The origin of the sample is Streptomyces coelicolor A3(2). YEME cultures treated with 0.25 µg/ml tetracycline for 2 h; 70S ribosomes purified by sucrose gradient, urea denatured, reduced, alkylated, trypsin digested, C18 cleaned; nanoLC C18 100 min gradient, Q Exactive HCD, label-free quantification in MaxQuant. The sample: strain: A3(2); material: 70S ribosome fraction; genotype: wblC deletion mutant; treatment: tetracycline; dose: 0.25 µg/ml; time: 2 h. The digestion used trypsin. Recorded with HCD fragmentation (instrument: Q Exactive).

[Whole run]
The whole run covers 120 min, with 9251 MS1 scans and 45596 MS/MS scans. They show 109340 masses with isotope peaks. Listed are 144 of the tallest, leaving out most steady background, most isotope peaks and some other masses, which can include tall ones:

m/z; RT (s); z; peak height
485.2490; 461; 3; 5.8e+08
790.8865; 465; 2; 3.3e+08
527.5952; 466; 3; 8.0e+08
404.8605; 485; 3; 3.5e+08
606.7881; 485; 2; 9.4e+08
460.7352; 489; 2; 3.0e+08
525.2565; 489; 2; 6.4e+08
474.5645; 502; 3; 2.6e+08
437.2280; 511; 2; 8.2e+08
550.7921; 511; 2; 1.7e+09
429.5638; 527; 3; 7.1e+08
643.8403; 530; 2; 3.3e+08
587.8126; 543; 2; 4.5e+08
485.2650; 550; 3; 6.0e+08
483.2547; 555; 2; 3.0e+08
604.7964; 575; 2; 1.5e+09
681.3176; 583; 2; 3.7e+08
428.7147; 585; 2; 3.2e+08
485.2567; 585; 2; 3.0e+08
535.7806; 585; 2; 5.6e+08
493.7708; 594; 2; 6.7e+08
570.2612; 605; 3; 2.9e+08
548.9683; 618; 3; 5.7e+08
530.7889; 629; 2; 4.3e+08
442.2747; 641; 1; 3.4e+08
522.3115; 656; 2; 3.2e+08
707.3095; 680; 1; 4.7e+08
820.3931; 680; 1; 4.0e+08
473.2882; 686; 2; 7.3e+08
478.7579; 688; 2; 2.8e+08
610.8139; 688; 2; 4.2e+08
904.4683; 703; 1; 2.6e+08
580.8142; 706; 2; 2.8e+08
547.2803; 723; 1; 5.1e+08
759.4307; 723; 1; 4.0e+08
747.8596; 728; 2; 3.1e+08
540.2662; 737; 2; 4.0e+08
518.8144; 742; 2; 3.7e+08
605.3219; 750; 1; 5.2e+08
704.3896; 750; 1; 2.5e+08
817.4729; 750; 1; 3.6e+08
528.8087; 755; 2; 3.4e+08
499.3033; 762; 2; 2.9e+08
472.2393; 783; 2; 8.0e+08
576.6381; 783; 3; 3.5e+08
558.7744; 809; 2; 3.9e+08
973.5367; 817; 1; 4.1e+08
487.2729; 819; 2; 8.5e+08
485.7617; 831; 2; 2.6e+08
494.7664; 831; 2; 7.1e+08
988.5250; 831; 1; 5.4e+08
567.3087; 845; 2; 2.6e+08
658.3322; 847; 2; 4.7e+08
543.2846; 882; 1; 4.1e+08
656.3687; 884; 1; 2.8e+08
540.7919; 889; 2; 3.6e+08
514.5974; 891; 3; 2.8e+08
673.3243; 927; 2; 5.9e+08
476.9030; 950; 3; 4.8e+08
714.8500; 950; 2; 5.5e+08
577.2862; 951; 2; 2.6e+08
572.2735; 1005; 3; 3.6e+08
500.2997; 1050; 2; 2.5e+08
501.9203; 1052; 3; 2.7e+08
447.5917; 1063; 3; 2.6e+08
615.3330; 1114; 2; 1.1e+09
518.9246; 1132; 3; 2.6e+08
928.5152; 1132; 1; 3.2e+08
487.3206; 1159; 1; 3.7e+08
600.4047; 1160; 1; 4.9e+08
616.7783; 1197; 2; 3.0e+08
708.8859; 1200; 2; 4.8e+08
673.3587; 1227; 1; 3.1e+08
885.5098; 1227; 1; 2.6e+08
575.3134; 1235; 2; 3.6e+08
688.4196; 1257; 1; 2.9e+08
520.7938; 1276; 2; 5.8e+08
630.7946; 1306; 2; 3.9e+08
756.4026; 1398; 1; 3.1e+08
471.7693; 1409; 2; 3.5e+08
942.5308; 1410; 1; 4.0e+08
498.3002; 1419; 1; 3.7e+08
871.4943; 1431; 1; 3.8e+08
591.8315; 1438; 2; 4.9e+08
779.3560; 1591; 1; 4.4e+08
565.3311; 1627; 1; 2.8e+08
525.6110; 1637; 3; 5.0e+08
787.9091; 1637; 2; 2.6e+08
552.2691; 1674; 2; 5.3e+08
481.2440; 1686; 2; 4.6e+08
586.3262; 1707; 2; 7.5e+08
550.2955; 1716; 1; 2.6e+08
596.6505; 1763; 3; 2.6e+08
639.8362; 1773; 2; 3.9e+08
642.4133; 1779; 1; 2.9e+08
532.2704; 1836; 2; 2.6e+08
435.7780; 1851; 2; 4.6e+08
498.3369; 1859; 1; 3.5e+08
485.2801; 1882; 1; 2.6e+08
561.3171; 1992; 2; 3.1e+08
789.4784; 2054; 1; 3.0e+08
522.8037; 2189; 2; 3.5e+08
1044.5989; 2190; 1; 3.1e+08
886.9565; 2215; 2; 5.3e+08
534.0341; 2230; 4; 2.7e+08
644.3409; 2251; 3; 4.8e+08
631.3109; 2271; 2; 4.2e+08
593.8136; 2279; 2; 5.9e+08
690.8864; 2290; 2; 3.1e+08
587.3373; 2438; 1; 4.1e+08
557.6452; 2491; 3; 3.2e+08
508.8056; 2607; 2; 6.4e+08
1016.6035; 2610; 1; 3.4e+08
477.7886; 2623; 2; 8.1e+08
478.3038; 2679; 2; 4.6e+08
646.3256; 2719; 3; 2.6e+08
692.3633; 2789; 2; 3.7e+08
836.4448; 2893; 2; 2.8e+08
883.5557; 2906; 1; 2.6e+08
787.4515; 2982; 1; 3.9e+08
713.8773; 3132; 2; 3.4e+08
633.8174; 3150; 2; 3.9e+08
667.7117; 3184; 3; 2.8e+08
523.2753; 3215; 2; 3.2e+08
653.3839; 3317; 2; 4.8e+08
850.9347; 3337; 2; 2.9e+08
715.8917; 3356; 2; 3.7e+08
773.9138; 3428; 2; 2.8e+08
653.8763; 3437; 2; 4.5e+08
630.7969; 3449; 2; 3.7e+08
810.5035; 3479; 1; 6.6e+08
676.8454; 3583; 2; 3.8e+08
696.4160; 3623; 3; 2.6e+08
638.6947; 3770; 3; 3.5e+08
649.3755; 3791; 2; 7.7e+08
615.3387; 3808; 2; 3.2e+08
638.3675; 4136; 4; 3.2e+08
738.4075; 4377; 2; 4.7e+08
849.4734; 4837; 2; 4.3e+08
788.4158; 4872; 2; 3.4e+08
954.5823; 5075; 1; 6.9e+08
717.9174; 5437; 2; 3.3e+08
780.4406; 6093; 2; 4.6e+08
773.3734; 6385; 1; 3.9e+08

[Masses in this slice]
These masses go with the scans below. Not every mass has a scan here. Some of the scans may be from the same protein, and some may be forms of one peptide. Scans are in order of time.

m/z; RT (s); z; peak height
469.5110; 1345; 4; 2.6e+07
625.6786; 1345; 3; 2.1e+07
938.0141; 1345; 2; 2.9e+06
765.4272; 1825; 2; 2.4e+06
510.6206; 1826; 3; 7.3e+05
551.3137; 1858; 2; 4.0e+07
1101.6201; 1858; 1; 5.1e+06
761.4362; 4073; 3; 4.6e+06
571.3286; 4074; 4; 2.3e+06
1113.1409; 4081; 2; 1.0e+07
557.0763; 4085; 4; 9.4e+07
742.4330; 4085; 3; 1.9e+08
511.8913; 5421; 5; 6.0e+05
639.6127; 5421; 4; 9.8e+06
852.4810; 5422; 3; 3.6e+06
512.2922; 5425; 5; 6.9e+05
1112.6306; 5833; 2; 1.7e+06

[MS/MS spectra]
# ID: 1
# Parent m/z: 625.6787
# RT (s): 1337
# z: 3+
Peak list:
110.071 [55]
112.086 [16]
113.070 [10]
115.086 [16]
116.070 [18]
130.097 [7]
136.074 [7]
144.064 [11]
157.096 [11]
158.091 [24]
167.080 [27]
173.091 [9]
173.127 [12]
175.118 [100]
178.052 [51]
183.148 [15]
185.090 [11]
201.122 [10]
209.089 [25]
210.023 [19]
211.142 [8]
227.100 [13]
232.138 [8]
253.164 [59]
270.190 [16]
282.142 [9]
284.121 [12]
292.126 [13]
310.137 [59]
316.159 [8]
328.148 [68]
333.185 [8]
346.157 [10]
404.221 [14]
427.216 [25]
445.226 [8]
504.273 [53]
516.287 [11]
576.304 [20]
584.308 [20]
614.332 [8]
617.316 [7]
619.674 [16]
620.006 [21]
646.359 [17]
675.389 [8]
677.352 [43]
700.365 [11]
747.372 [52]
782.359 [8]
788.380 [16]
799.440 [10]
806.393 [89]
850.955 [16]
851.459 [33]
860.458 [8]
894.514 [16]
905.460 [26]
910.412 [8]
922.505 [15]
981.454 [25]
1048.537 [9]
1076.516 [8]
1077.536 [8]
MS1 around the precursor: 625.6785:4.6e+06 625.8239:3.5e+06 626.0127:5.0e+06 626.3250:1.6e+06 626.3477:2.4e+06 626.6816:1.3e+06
Peak labels:
175.118,y(1)
646.359,y(12) 2+
270.190,b(2)
584.308,b(5)
851.459,b(8)
922.505,b(9)
850.955,b(16) 2+
158.091,y(1)-NH3
700.365,y(6)-NH3
799.440,y(7)-NH3
504.273,y(9)-NH3 2+
253.164,b(2)-NH3
905.460,b(9)-NH3
619.674,precursor-H2O 3+
620.006,precursor-NH3 3+
110.071,imm. H
112.086,imm. R-NH3
Interpretation: LREGQPIGAHVTLRGDR (high, 90%)
Further peaks fit a co-eluting peptide: LRAQYDLSER, charge 2, m/z 625.83; its peaks: b(6) 747.372, y(6) 782.359, b(7) 860.458, y(7) 910.412, y(8) 981.454

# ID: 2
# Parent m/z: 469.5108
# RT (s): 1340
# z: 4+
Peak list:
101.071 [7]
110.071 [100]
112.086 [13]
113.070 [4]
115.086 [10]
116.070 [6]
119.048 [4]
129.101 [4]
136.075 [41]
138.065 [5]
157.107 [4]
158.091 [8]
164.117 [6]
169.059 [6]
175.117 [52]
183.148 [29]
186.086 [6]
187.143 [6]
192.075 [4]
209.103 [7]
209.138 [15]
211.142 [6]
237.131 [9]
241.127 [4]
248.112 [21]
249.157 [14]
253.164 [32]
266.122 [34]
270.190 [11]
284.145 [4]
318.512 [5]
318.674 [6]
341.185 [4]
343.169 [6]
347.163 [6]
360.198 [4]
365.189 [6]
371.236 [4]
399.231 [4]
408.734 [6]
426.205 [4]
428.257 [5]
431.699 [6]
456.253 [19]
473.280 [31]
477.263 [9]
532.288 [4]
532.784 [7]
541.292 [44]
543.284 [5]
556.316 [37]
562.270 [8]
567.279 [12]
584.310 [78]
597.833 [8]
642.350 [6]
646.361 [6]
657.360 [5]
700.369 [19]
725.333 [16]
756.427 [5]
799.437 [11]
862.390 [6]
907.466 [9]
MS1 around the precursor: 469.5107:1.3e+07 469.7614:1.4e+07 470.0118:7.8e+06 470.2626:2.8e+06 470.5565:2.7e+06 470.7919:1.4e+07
The same neutral mass as scan 1, in a different charge state and at about the same time. Recurring here: scan 1's b(2), b(5), y(1) and y(12) 2+.
Peak labels:
175.117,y(1)
347.163,y(3)
408.734,y(7) 2+
477.263,y(8) 2+
318.512,y(8) 3+
541.292,y(10) 2+
597.833,y(11) 2+
646.361,y(12) 2+
270.190,b(2)
399.231,b(3)
456.253,b(4)
584.310,b(5)
341.185,b(6) 2+
157.107,y(1)-H2O
158.091,y(1)-NH3
700.369,y(6)-NH3
799.437,y(7)-NH3
532.288,y(10)-H2O 2+
532.784,y(10)-NH3 2+
253.164,b(2)-NH3
567.279,b(5)-NH3
284.145,b(5)-NH3 2+
371.236,a(3)
428.257,a(4)
556.316,a(5)
183.148,internal PI-CO
186.086,internal GQ
209.103,internal AH
209.138,internal HV-CO
211.142,internal PI
237.131,internal HV
266.122,internal GAH
343.169,internal REG
365.189,internal GAHV
101.071,imm. Q
110.071,imm. H
112.086,imm. R-NH3
Interpretation: LREGQPIGAHVTLRGDR (very high, 99%)

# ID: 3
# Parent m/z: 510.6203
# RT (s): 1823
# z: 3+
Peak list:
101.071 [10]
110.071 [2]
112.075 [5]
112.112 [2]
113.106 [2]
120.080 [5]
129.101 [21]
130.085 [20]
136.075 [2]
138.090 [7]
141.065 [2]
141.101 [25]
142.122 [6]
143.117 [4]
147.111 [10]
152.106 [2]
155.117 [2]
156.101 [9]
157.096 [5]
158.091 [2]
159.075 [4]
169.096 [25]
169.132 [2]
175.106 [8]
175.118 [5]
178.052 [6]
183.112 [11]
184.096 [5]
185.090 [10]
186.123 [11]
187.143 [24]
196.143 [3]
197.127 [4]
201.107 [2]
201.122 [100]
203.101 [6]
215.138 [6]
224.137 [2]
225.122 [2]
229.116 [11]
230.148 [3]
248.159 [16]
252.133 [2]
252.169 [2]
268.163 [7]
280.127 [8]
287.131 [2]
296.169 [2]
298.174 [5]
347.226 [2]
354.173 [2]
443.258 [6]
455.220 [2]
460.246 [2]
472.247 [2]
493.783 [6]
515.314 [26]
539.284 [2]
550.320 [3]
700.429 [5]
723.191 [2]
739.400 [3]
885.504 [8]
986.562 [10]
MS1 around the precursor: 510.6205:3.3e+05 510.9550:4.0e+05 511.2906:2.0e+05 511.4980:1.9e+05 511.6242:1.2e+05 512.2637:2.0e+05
Peak labels:
147.111,y(1)
248.159,y(2)
347.226,y(3)
515.314,y(5)
700.429,y(6)
885.504,y(8)
443.258,y(8) 2+
986.562,y(9)
493.783,y(9) 2+
550.320,y(10) 2+
229.116,b(2)
129.101,y(1)-H2O
130.085,y(1)-NH3
230.148,y(2)-H2O
201.122,a(2)
141.065,internal TG-H2O
141.101,internal PA-CO
159.075,internal TG
169.096,internal PA
175.106,internal TT-CO
185.090,internal TT-H2O
187.143,internal LT-CO
197.127,internal LT-H2O
203.101,internal TT
215.138,internal LT
268.163,internal PAV
287.131,internal TGQ
472.247,internal TGQK(cam)
101.071,imm. Q
Interpretation: DLTTITGQK(cam)PAVTK (high, 90%)

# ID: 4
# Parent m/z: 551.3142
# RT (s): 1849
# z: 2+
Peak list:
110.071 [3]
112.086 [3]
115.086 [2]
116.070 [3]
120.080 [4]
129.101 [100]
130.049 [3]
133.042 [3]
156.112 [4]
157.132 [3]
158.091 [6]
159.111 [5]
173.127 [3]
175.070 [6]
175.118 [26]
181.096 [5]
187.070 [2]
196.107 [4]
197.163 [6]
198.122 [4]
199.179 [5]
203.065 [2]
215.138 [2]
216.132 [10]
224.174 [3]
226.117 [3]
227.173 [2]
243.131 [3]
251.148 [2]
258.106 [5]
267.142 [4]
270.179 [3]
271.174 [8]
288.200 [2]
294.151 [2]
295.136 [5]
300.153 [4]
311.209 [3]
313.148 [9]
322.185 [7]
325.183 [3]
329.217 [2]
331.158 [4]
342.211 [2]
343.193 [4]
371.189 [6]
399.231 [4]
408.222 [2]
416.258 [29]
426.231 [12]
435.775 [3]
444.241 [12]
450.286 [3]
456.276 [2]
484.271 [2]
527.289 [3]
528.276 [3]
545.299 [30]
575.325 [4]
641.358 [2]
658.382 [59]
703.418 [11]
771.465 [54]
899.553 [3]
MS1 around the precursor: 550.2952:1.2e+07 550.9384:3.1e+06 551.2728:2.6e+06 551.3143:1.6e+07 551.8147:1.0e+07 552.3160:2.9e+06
Peak labels:
175.118,y(1)
288.200,y(2)
416.258,y(4)
545.299,y(5)
658.382,y(6)
771.465,y(7)
899.553,y(8)
450.286,y(8) 2+
203.065,b(2)
331.158,b(3)
444.241,b(4)
158.091,y(1)-NH3
271.174,y(2)-NH3
342.211,y(3)-NH3
399.231,y(4)-NH3
527.289,y(5)-H2O
528.276,y(5)-NH3
641.358,y(6)-NH3
313.148,b(3)-H2O
426.231,b(4)-H2O
175.070,a(2)
187.070,internal EG
198.122,internal SK-H2O
199.179,internal LI-CO
215.138,internal IE-CO
216.132,internal SK
227.173,internal LI
243.131,internal IE
258.106,internal EGA
300.153,internal IEG
329.217,internal SKL
371.189,internal IEGA
112.086,imm. R-NH3
Interpretation: DSKLIEGAIR (very high, 99%)

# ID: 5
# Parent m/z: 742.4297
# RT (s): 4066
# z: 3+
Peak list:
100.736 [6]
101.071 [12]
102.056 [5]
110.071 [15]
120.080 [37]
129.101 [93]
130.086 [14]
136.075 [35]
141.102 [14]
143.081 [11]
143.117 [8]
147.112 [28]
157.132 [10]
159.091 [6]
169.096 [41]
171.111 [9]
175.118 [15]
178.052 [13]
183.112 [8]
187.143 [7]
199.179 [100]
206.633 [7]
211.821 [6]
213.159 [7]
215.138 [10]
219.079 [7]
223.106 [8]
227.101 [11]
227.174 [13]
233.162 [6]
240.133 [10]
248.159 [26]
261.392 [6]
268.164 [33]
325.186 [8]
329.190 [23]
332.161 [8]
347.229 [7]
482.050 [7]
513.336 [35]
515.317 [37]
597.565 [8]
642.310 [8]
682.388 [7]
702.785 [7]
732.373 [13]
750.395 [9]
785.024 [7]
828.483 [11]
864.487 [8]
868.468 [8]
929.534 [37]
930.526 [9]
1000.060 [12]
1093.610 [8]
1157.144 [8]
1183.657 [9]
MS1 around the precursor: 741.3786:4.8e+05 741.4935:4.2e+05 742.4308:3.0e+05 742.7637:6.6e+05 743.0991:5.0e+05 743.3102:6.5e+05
Relative to scan 3, this peptide measures about 695.43 Da heavier. Recurring here: that scan's y(1), y(2), y(3) and y(5).
Peak labels:
147.112,y(1)
248.159,y(2)
347.229,y(3)
515.317,y(5)
828.483,y(8)
929.534,y(9)
1000.060,y(19) 2+
227.174,b(2)
1183.657,b(11)
129.101,y(1)-H2O
130.086,y(1)-NH3
199.179,a(2)
268.164,internal PAV
101.071,imm. Q
102.056,imm. E
Interpretation: LIEGAIRDLTTITGQKPAVTK (high, 90%)

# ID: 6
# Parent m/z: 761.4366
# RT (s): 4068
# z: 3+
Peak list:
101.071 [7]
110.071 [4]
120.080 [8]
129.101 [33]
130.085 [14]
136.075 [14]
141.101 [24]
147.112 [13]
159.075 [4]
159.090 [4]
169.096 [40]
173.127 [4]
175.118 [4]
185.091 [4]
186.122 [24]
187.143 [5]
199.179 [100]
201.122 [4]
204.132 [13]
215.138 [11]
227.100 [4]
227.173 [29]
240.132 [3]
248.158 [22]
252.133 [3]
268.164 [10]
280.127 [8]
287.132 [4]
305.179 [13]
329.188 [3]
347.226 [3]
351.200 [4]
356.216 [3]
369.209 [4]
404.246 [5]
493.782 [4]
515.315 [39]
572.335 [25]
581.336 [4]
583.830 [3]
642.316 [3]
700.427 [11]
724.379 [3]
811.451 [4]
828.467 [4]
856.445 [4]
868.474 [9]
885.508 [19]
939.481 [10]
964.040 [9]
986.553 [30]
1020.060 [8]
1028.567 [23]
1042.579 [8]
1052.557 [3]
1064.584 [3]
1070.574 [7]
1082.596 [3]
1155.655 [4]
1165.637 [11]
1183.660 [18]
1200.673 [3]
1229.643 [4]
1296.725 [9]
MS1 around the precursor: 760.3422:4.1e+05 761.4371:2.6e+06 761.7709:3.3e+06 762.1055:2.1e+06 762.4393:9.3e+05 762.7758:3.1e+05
Relative to scan 5, this peptide measures about 57.02 Da heavier. Shared peaks include that scan's b(2), b(11), y(1), y(2), y(3) and y(5). Moved by the same mass, divided by the ion's charge: that scan's y(8) to 885.508, y(9) to 986.553, y(19) 2+ to 1028.567.
Peak labels:
147.112,y(1)
248.158,y(2)
347.226,y(3)
515.315,y(5)
700.427,y(6)
885.508,y(8)
986.553,y(9)
493.782,y(9) 2+
1200.673,y(11)
964.040,y(18) 2+
1028.567,y(19) 2+
227.173,b(2)
356.216,b(3)
868.474,b(8)
1082.596,b(10)
1183.660,b(11)
1296.725,b(12)
129.101,y(1)-H2O
130.085,y(1)-NH3
201.122,y(4)-NH3 2+
811.451,y(7)-NH3
1020.060,y(19)-NH3 2+
1064.584,b(10)-H2O
1165.637,b(11)-H2O
199.179,a(2)
1155.655,a(11)
141.101,internal PA-CO
159.075,internal TG
169.096,internal PA
187.143,internal LT-CO
215.138,internal LT
268.164,internal PAV
287.132,internal TGQ
369.209,internal PAVT
101.071,imm. Q
Interpretation: LIEGAIRDLTTITGQK(cam)PAVTK (moderate, 70%); or other (very low, 30%)

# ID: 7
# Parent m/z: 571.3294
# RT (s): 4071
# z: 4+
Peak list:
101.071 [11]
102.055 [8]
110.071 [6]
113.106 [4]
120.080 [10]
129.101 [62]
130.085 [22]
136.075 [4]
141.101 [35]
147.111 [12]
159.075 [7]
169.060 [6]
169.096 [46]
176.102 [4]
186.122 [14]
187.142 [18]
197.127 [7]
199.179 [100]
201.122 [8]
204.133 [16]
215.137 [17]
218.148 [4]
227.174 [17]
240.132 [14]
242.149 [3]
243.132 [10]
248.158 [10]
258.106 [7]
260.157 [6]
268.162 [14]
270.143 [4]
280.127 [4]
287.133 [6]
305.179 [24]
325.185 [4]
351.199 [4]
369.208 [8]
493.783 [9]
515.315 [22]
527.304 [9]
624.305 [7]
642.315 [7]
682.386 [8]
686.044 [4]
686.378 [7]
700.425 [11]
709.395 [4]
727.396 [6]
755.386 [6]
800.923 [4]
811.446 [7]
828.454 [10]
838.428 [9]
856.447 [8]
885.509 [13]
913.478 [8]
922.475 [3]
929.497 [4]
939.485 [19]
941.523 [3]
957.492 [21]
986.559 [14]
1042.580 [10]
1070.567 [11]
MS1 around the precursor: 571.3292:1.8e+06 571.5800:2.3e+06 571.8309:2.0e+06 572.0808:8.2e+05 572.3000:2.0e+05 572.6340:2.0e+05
Peak labels:
147.111,y(1)
248.158,y(2)
515.315,y(5)
700.425,y(6)
885.509,y(8)
986.559,y(9)
493.783,y(9) 2+
686.044,y(19) 3+
227.174,b(2)
129.101,y(1)-H2O
130.085,y(1)-NH3
201.122,y(4)-NH3 2+
199.179,a(2)
242.149,internal GAI
258.106,internal EGA
268.162,internal PAV
287.133,internal TGQ
369.208,internal PAVT
101.071,imm. Q
102.055,imm. E
686.378,y(19) 3+ M+1
Interpretation: LIEGAIRDLTTITGQK(cam)PAVTK (low, 40%); or other (low, 60%)

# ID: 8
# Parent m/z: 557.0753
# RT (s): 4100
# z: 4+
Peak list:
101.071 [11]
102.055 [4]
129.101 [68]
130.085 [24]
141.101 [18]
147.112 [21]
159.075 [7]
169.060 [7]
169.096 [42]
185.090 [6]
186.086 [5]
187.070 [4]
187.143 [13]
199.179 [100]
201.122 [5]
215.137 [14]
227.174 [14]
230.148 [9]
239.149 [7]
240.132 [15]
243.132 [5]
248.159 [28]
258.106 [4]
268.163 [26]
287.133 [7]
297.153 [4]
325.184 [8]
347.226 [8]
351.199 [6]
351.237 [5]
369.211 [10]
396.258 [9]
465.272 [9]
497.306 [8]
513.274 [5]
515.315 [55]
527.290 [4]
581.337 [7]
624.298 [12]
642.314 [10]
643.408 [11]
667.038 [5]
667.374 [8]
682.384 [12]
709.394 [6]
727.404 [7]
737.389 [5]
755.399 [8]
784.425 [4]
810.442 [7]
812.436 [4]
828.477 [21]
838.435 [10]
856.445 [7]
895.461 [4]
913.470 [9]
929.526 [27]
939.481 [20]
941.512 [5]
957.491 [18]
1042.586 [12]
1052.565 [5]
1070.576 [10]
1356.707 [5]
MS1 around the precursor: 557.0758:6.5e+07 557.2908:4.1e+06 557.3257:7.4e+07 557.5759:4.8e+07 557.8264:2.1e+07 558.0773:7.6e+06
The same neutral mass as scan 5, in a different charge state. The peaks in common include that scan's b(2), y(1), y(2), y(3), y(5) and y(9).
Peak labels:
147.112,y(1)
248.159,y(2)
347.226,y(3)
515.315,y(5)
643.408,y(6)
929.526,y(9)
465.272,y(9) 2+
581.337,y(16) 3+
667.038,y(19) 3+
227.174,b(2)
129.101,y(1)-H2O
130.085,y(1)-NH3
230.148,y(2)-H2O
201.122,y(4)-NH3 2+
497.306,y(5)-H2O
199.179,a(2)
258.106,internal EGA
268.163,internal PAV
287.133,internal TGQ
369.211,internal PAVT
396.258,internal KPAV
101.071,imm. Q
102.055,imm. E
667.374,y(19) 3+ M+1
Interpretation: LIEGAIRDLTTITGQKPAVTK (high, 90%)

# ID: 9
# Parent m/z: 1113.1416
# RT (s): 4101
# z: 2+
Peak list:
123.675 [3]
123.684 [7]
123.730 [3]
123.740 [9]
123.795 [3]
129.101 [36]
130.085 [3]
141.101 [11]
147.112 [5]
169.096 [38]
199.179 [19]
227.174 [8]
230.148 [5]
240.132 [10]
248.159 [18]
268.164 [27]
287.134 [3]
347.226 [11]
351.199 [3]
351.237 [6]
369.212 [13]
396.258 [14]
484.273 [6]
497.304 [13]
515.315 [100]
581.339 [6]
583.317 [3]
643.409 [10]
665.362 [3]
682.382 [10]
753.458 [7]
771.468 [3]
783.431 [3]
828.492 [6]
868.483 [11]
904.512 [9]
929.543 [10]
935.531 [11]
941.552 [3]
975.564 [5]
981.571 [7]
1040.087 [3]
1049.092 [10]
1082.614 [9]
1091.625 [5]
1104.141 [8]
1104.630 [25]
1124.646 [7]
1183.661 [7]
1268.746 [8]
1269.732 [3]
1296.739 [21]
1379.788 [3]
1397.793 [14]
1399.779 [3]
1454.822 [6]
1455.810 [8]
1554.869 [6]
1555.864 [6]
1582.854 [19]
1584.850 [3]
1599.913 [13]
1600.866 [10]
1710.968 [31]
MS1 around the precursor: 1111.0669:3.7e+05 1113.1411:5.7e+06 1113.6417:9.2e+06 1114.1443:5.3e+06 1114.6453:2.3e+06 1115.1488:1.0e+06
The same neutral mass as scan 5, in a different charge state. Recurring here: scan 5's b(2), b(11), y(1), y(2), y(3), y(5), y(8) and y(9).
Peak labels:
147.112,y(1)
248.159,y(2)
347.226,y(3)
515.315,y(5)
643.409,y(6)
771.468,y(7)
828.492,y(8)
929.543,y(9)
935.531,y(18) 2+
227.174,b(2)
484.273,b(5)
753.458,b(7)
868.483,b(8)
981.571,b(9)
1082.614,b(10)
1183.661,b(11)
1296.739,b(12)
1397.793,b(13)
1454.822,b(14)
1582.854,b(15)
1710.968,b(16)
904.512,b(17) 2+
1040.087,b(20) 2+
129.101,y(1)-H2O
130.085,y(1)-NH3
230.148,y(2)-H2O
497.304,y(5)-H2O
1455.810,y(14)-NH3
1379.788,b(13)-H2O
783.431,b(15)-NH3 2+
199.179,a(2)
1268.746,a(12)
1554.869,a(15)
1104.141,precursor-H2O 2+
1104.630,precursor-NH3 2+
141.101,internal PA-CO
169.096,internal PA
268.164,internal PAV
287.134,internal TGQ
369.212,internal PAVT
396.258,internal KPAV
1555.864,a(15) M+1
Interpretation: LIEGAIRDLTTITGQKPAVTK (very high, 99%)

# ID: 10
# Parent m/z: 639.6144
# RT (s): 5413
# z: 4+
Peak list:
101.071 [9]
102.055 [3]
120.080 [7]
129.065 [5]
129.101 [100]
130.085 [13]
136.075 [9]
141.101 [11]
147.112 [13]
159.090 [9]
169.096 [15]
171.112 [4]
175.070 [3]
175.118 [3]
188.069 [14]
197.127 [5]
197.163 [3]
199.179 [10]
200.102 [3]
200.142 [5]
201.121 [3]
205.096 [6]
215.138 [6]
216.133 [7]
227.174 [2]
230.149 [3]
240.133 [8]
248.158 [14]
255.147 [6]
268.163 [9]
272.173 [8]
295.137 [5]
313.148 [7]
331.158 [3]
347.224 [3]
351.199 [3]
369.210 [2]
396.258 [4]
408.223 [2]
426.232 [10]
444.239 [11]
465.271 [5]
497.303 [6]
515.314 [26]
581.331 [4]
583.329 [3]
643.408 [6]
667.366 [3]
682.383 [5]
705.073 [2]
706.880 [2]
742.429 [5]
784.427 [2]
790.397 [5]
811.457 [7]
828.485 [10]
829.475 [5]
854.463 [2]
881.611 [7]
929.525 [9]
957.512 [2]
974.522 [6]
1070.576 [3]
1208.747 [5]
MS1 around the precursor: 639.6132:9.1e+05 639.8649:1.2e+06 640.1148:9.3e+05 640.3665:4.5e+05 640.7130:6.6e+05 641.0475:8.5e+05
Compared with scan 8, the neutral mass is about 330.16 Da heavier. The peaks in common include that scan's y(1), y(2), y(3), y(5), y(6), y(9), y(9) 2+ and y(16) 3+.
Peak labels:
147.112,y(1)
248.158,y(2)
347.224,y(3)
515.314,y(5)
643.408,y(6)
215.138,y(6) 3+
828.485,y(8)
929.525,y(9)
465.271,y(9) 2+
581.331,y(16) 3+
742.429,y(21) 3+
331.158,b(3)
444.239,b(4)
706.880,b(13) 2+
129.101,y(1)-H2O
130.085,y(1)-NH3
230.149,y(2)-H2O
201.121,y(4)-NH3 2+
497.303,y(5)-H2O
811.457,y(8)-NH3
313.148,b(3)-H2O
426.232,b(4)-H2O
175.070,a(2)
268.163,internal PAV
369.210,internal PAVT
396.258,internal KPAV
101.071,imm. Q
102.055,imm. E
Interpretation: DSKLIEGAIRDLTTITGQKPAVTK (high, 90%)

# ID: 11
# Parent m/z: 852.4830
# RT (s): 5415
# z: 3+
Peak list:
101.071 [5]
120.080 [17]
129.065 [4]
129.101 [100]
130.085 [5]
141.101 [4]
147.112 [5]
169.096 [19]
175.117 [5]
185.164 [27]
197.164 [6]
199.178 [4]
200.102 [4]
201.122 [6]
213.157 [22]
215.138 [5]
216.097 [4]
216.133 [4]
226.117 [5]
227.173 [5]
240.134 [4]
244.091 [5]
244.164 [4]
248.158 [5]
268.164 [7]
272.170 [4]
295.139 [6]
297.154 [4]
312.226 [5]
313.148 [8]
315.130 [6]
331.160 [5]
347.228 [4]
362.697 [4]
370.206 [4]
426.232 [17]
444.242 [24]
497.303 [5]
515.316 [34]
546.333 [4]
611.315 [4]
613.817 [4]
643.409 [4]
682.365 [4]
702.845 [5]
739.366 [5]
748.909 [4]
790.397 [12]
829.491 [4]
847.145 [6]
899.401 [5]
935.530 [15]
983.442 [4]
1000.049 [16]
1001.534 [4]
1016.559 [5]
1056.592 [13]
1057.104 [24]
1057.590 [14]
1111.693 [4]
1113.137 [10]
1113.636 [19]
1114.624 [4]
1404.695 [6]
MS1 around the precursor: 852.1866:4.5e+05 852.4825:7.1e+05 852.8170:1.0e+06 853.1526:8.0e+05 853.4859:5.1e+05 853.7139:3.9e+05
The same neutral mass as scan 10, in a different charge state and at about the same time. The peaks in common include that scan's b(3), b(4), y(1), y(2), y(3), y(5) and y(6).
Peak labels:
147.112,y(1)
248.158,y(2)
347.228,y(3)
515.316,y(5)
643.409,y(6)
935.530,y(18) 2+
1000.049,y(19) 2+
1056.592,y(20) 2+
1113.137,y(21) 2+
331.160,b(3)
444.242,b(4)
129.101,y(1)-H2O
130.085,y(1)-NH3
201.122,y(4)-NH3 2+
497.303,y(5)-H2O
313.148,b(3)-H2O
426.232,b(4)-H2O
268.164,internal PAV
101.071,imm. Q
1057.104,y(20) 2+ M+1
1113.636,y(21) 2+ M+1
Interpretation: DSKLIEGAIRDLTTITGQKPAVTK (high, 90%)

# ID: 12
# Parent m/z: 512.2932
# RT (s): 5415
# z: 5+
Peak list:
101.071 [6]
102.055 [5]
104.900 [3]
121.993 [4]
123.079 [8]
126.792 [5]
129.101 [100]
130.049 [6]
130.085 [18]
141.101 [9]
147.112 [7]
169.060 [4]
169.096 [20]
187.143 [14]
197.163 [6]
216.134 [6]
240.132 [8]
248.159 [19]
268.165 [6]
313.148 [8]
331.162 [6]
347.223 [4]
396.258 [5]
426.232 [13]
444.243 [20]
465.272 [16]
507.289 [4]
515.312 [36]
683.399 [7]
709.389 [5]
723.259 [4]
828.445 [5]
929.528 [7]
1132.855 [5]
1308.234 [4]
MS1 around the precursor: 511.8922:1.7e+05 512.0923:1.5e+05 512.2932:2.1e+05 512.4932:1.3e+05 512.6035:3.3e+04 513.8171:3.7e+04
Peak labels:
147.112,y(1)
248.159,y(2)
347.223,y(3)
515.312,y(5)
929.528,y(9)
465.272,y(9) 2+
331.162,b(3)
444.243,b(4)
129.101,y(1)-H2O
130.085,y(1)-NH3
313.148,b(3)-H2O
426.232,b(4)-H2O
268.165,internal PAV
396.258,internal KPAV
101.071,imm. Q
102.055,imm. E
Interpretation: DSKLIEGAIRDLTTITGQKPAVTK at M+2 (high, 90%)

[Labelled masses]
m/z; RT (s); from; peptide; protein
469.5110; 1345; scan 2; LREGQPIGAHVTLRGDR; rplE
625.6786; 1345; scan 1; LREGQPIGAHVTLRGDR; rplE
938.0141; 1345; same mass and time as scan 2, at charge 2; LREGQPIGAHVTLRGDR; rplE
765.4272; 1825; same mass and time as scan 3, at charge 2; DLTTITGQK(cam)PAVTK; rplE
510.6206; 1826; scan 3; DLTTITGQK(cam)PAVTK; rplE
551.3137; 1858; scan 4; DSKLIEGAIR; rplE
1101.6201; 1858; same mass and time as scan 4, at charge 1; DSKLIEGAIR; rplE
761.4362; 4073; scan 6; LIEGAIRDLTTITGQK(cam)PAVTK (uncertain); rplE, if the peptide is right
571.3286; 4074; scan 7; LIEGAIRDLTTITGQK(cam)PAVTK (only a guess); rplE, if the peptide is right
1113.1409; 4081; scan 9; LIEGAIRDLTTITGQKPAVTK; rplE
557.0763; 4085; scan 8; LIEGAIRDLTTITGQKPAVTK; rplE
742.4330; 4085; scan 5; LIEGAIRDLTTITGQKPAVTK; rplE
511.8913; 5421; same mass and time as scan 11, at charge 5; DSKLIEGAIRDLTTITGQKPAVTK; rplE
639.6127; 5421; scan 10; DSKLIEGAIRDLTTITGQKPAVTK; rplE
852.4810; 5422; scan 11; DSKLIEGAIRDLTTITGQKPAVTK; rplE
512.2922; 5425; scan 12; DSKLIEGAIRDLTTITGQKPAVTK at M+2; rplE
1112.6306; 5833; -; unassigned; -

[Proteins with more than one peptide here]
- Scans 1, 2, 3, 4, 5, 8, 9, 10, 11 and 12: 5 peptides of Large ribosomal subunit protein uL5 (rplE, Q9L0C8). These scans cover residues 51-74 and 84-100 of its 185 residues. Scans 6 and 7 may belong here too.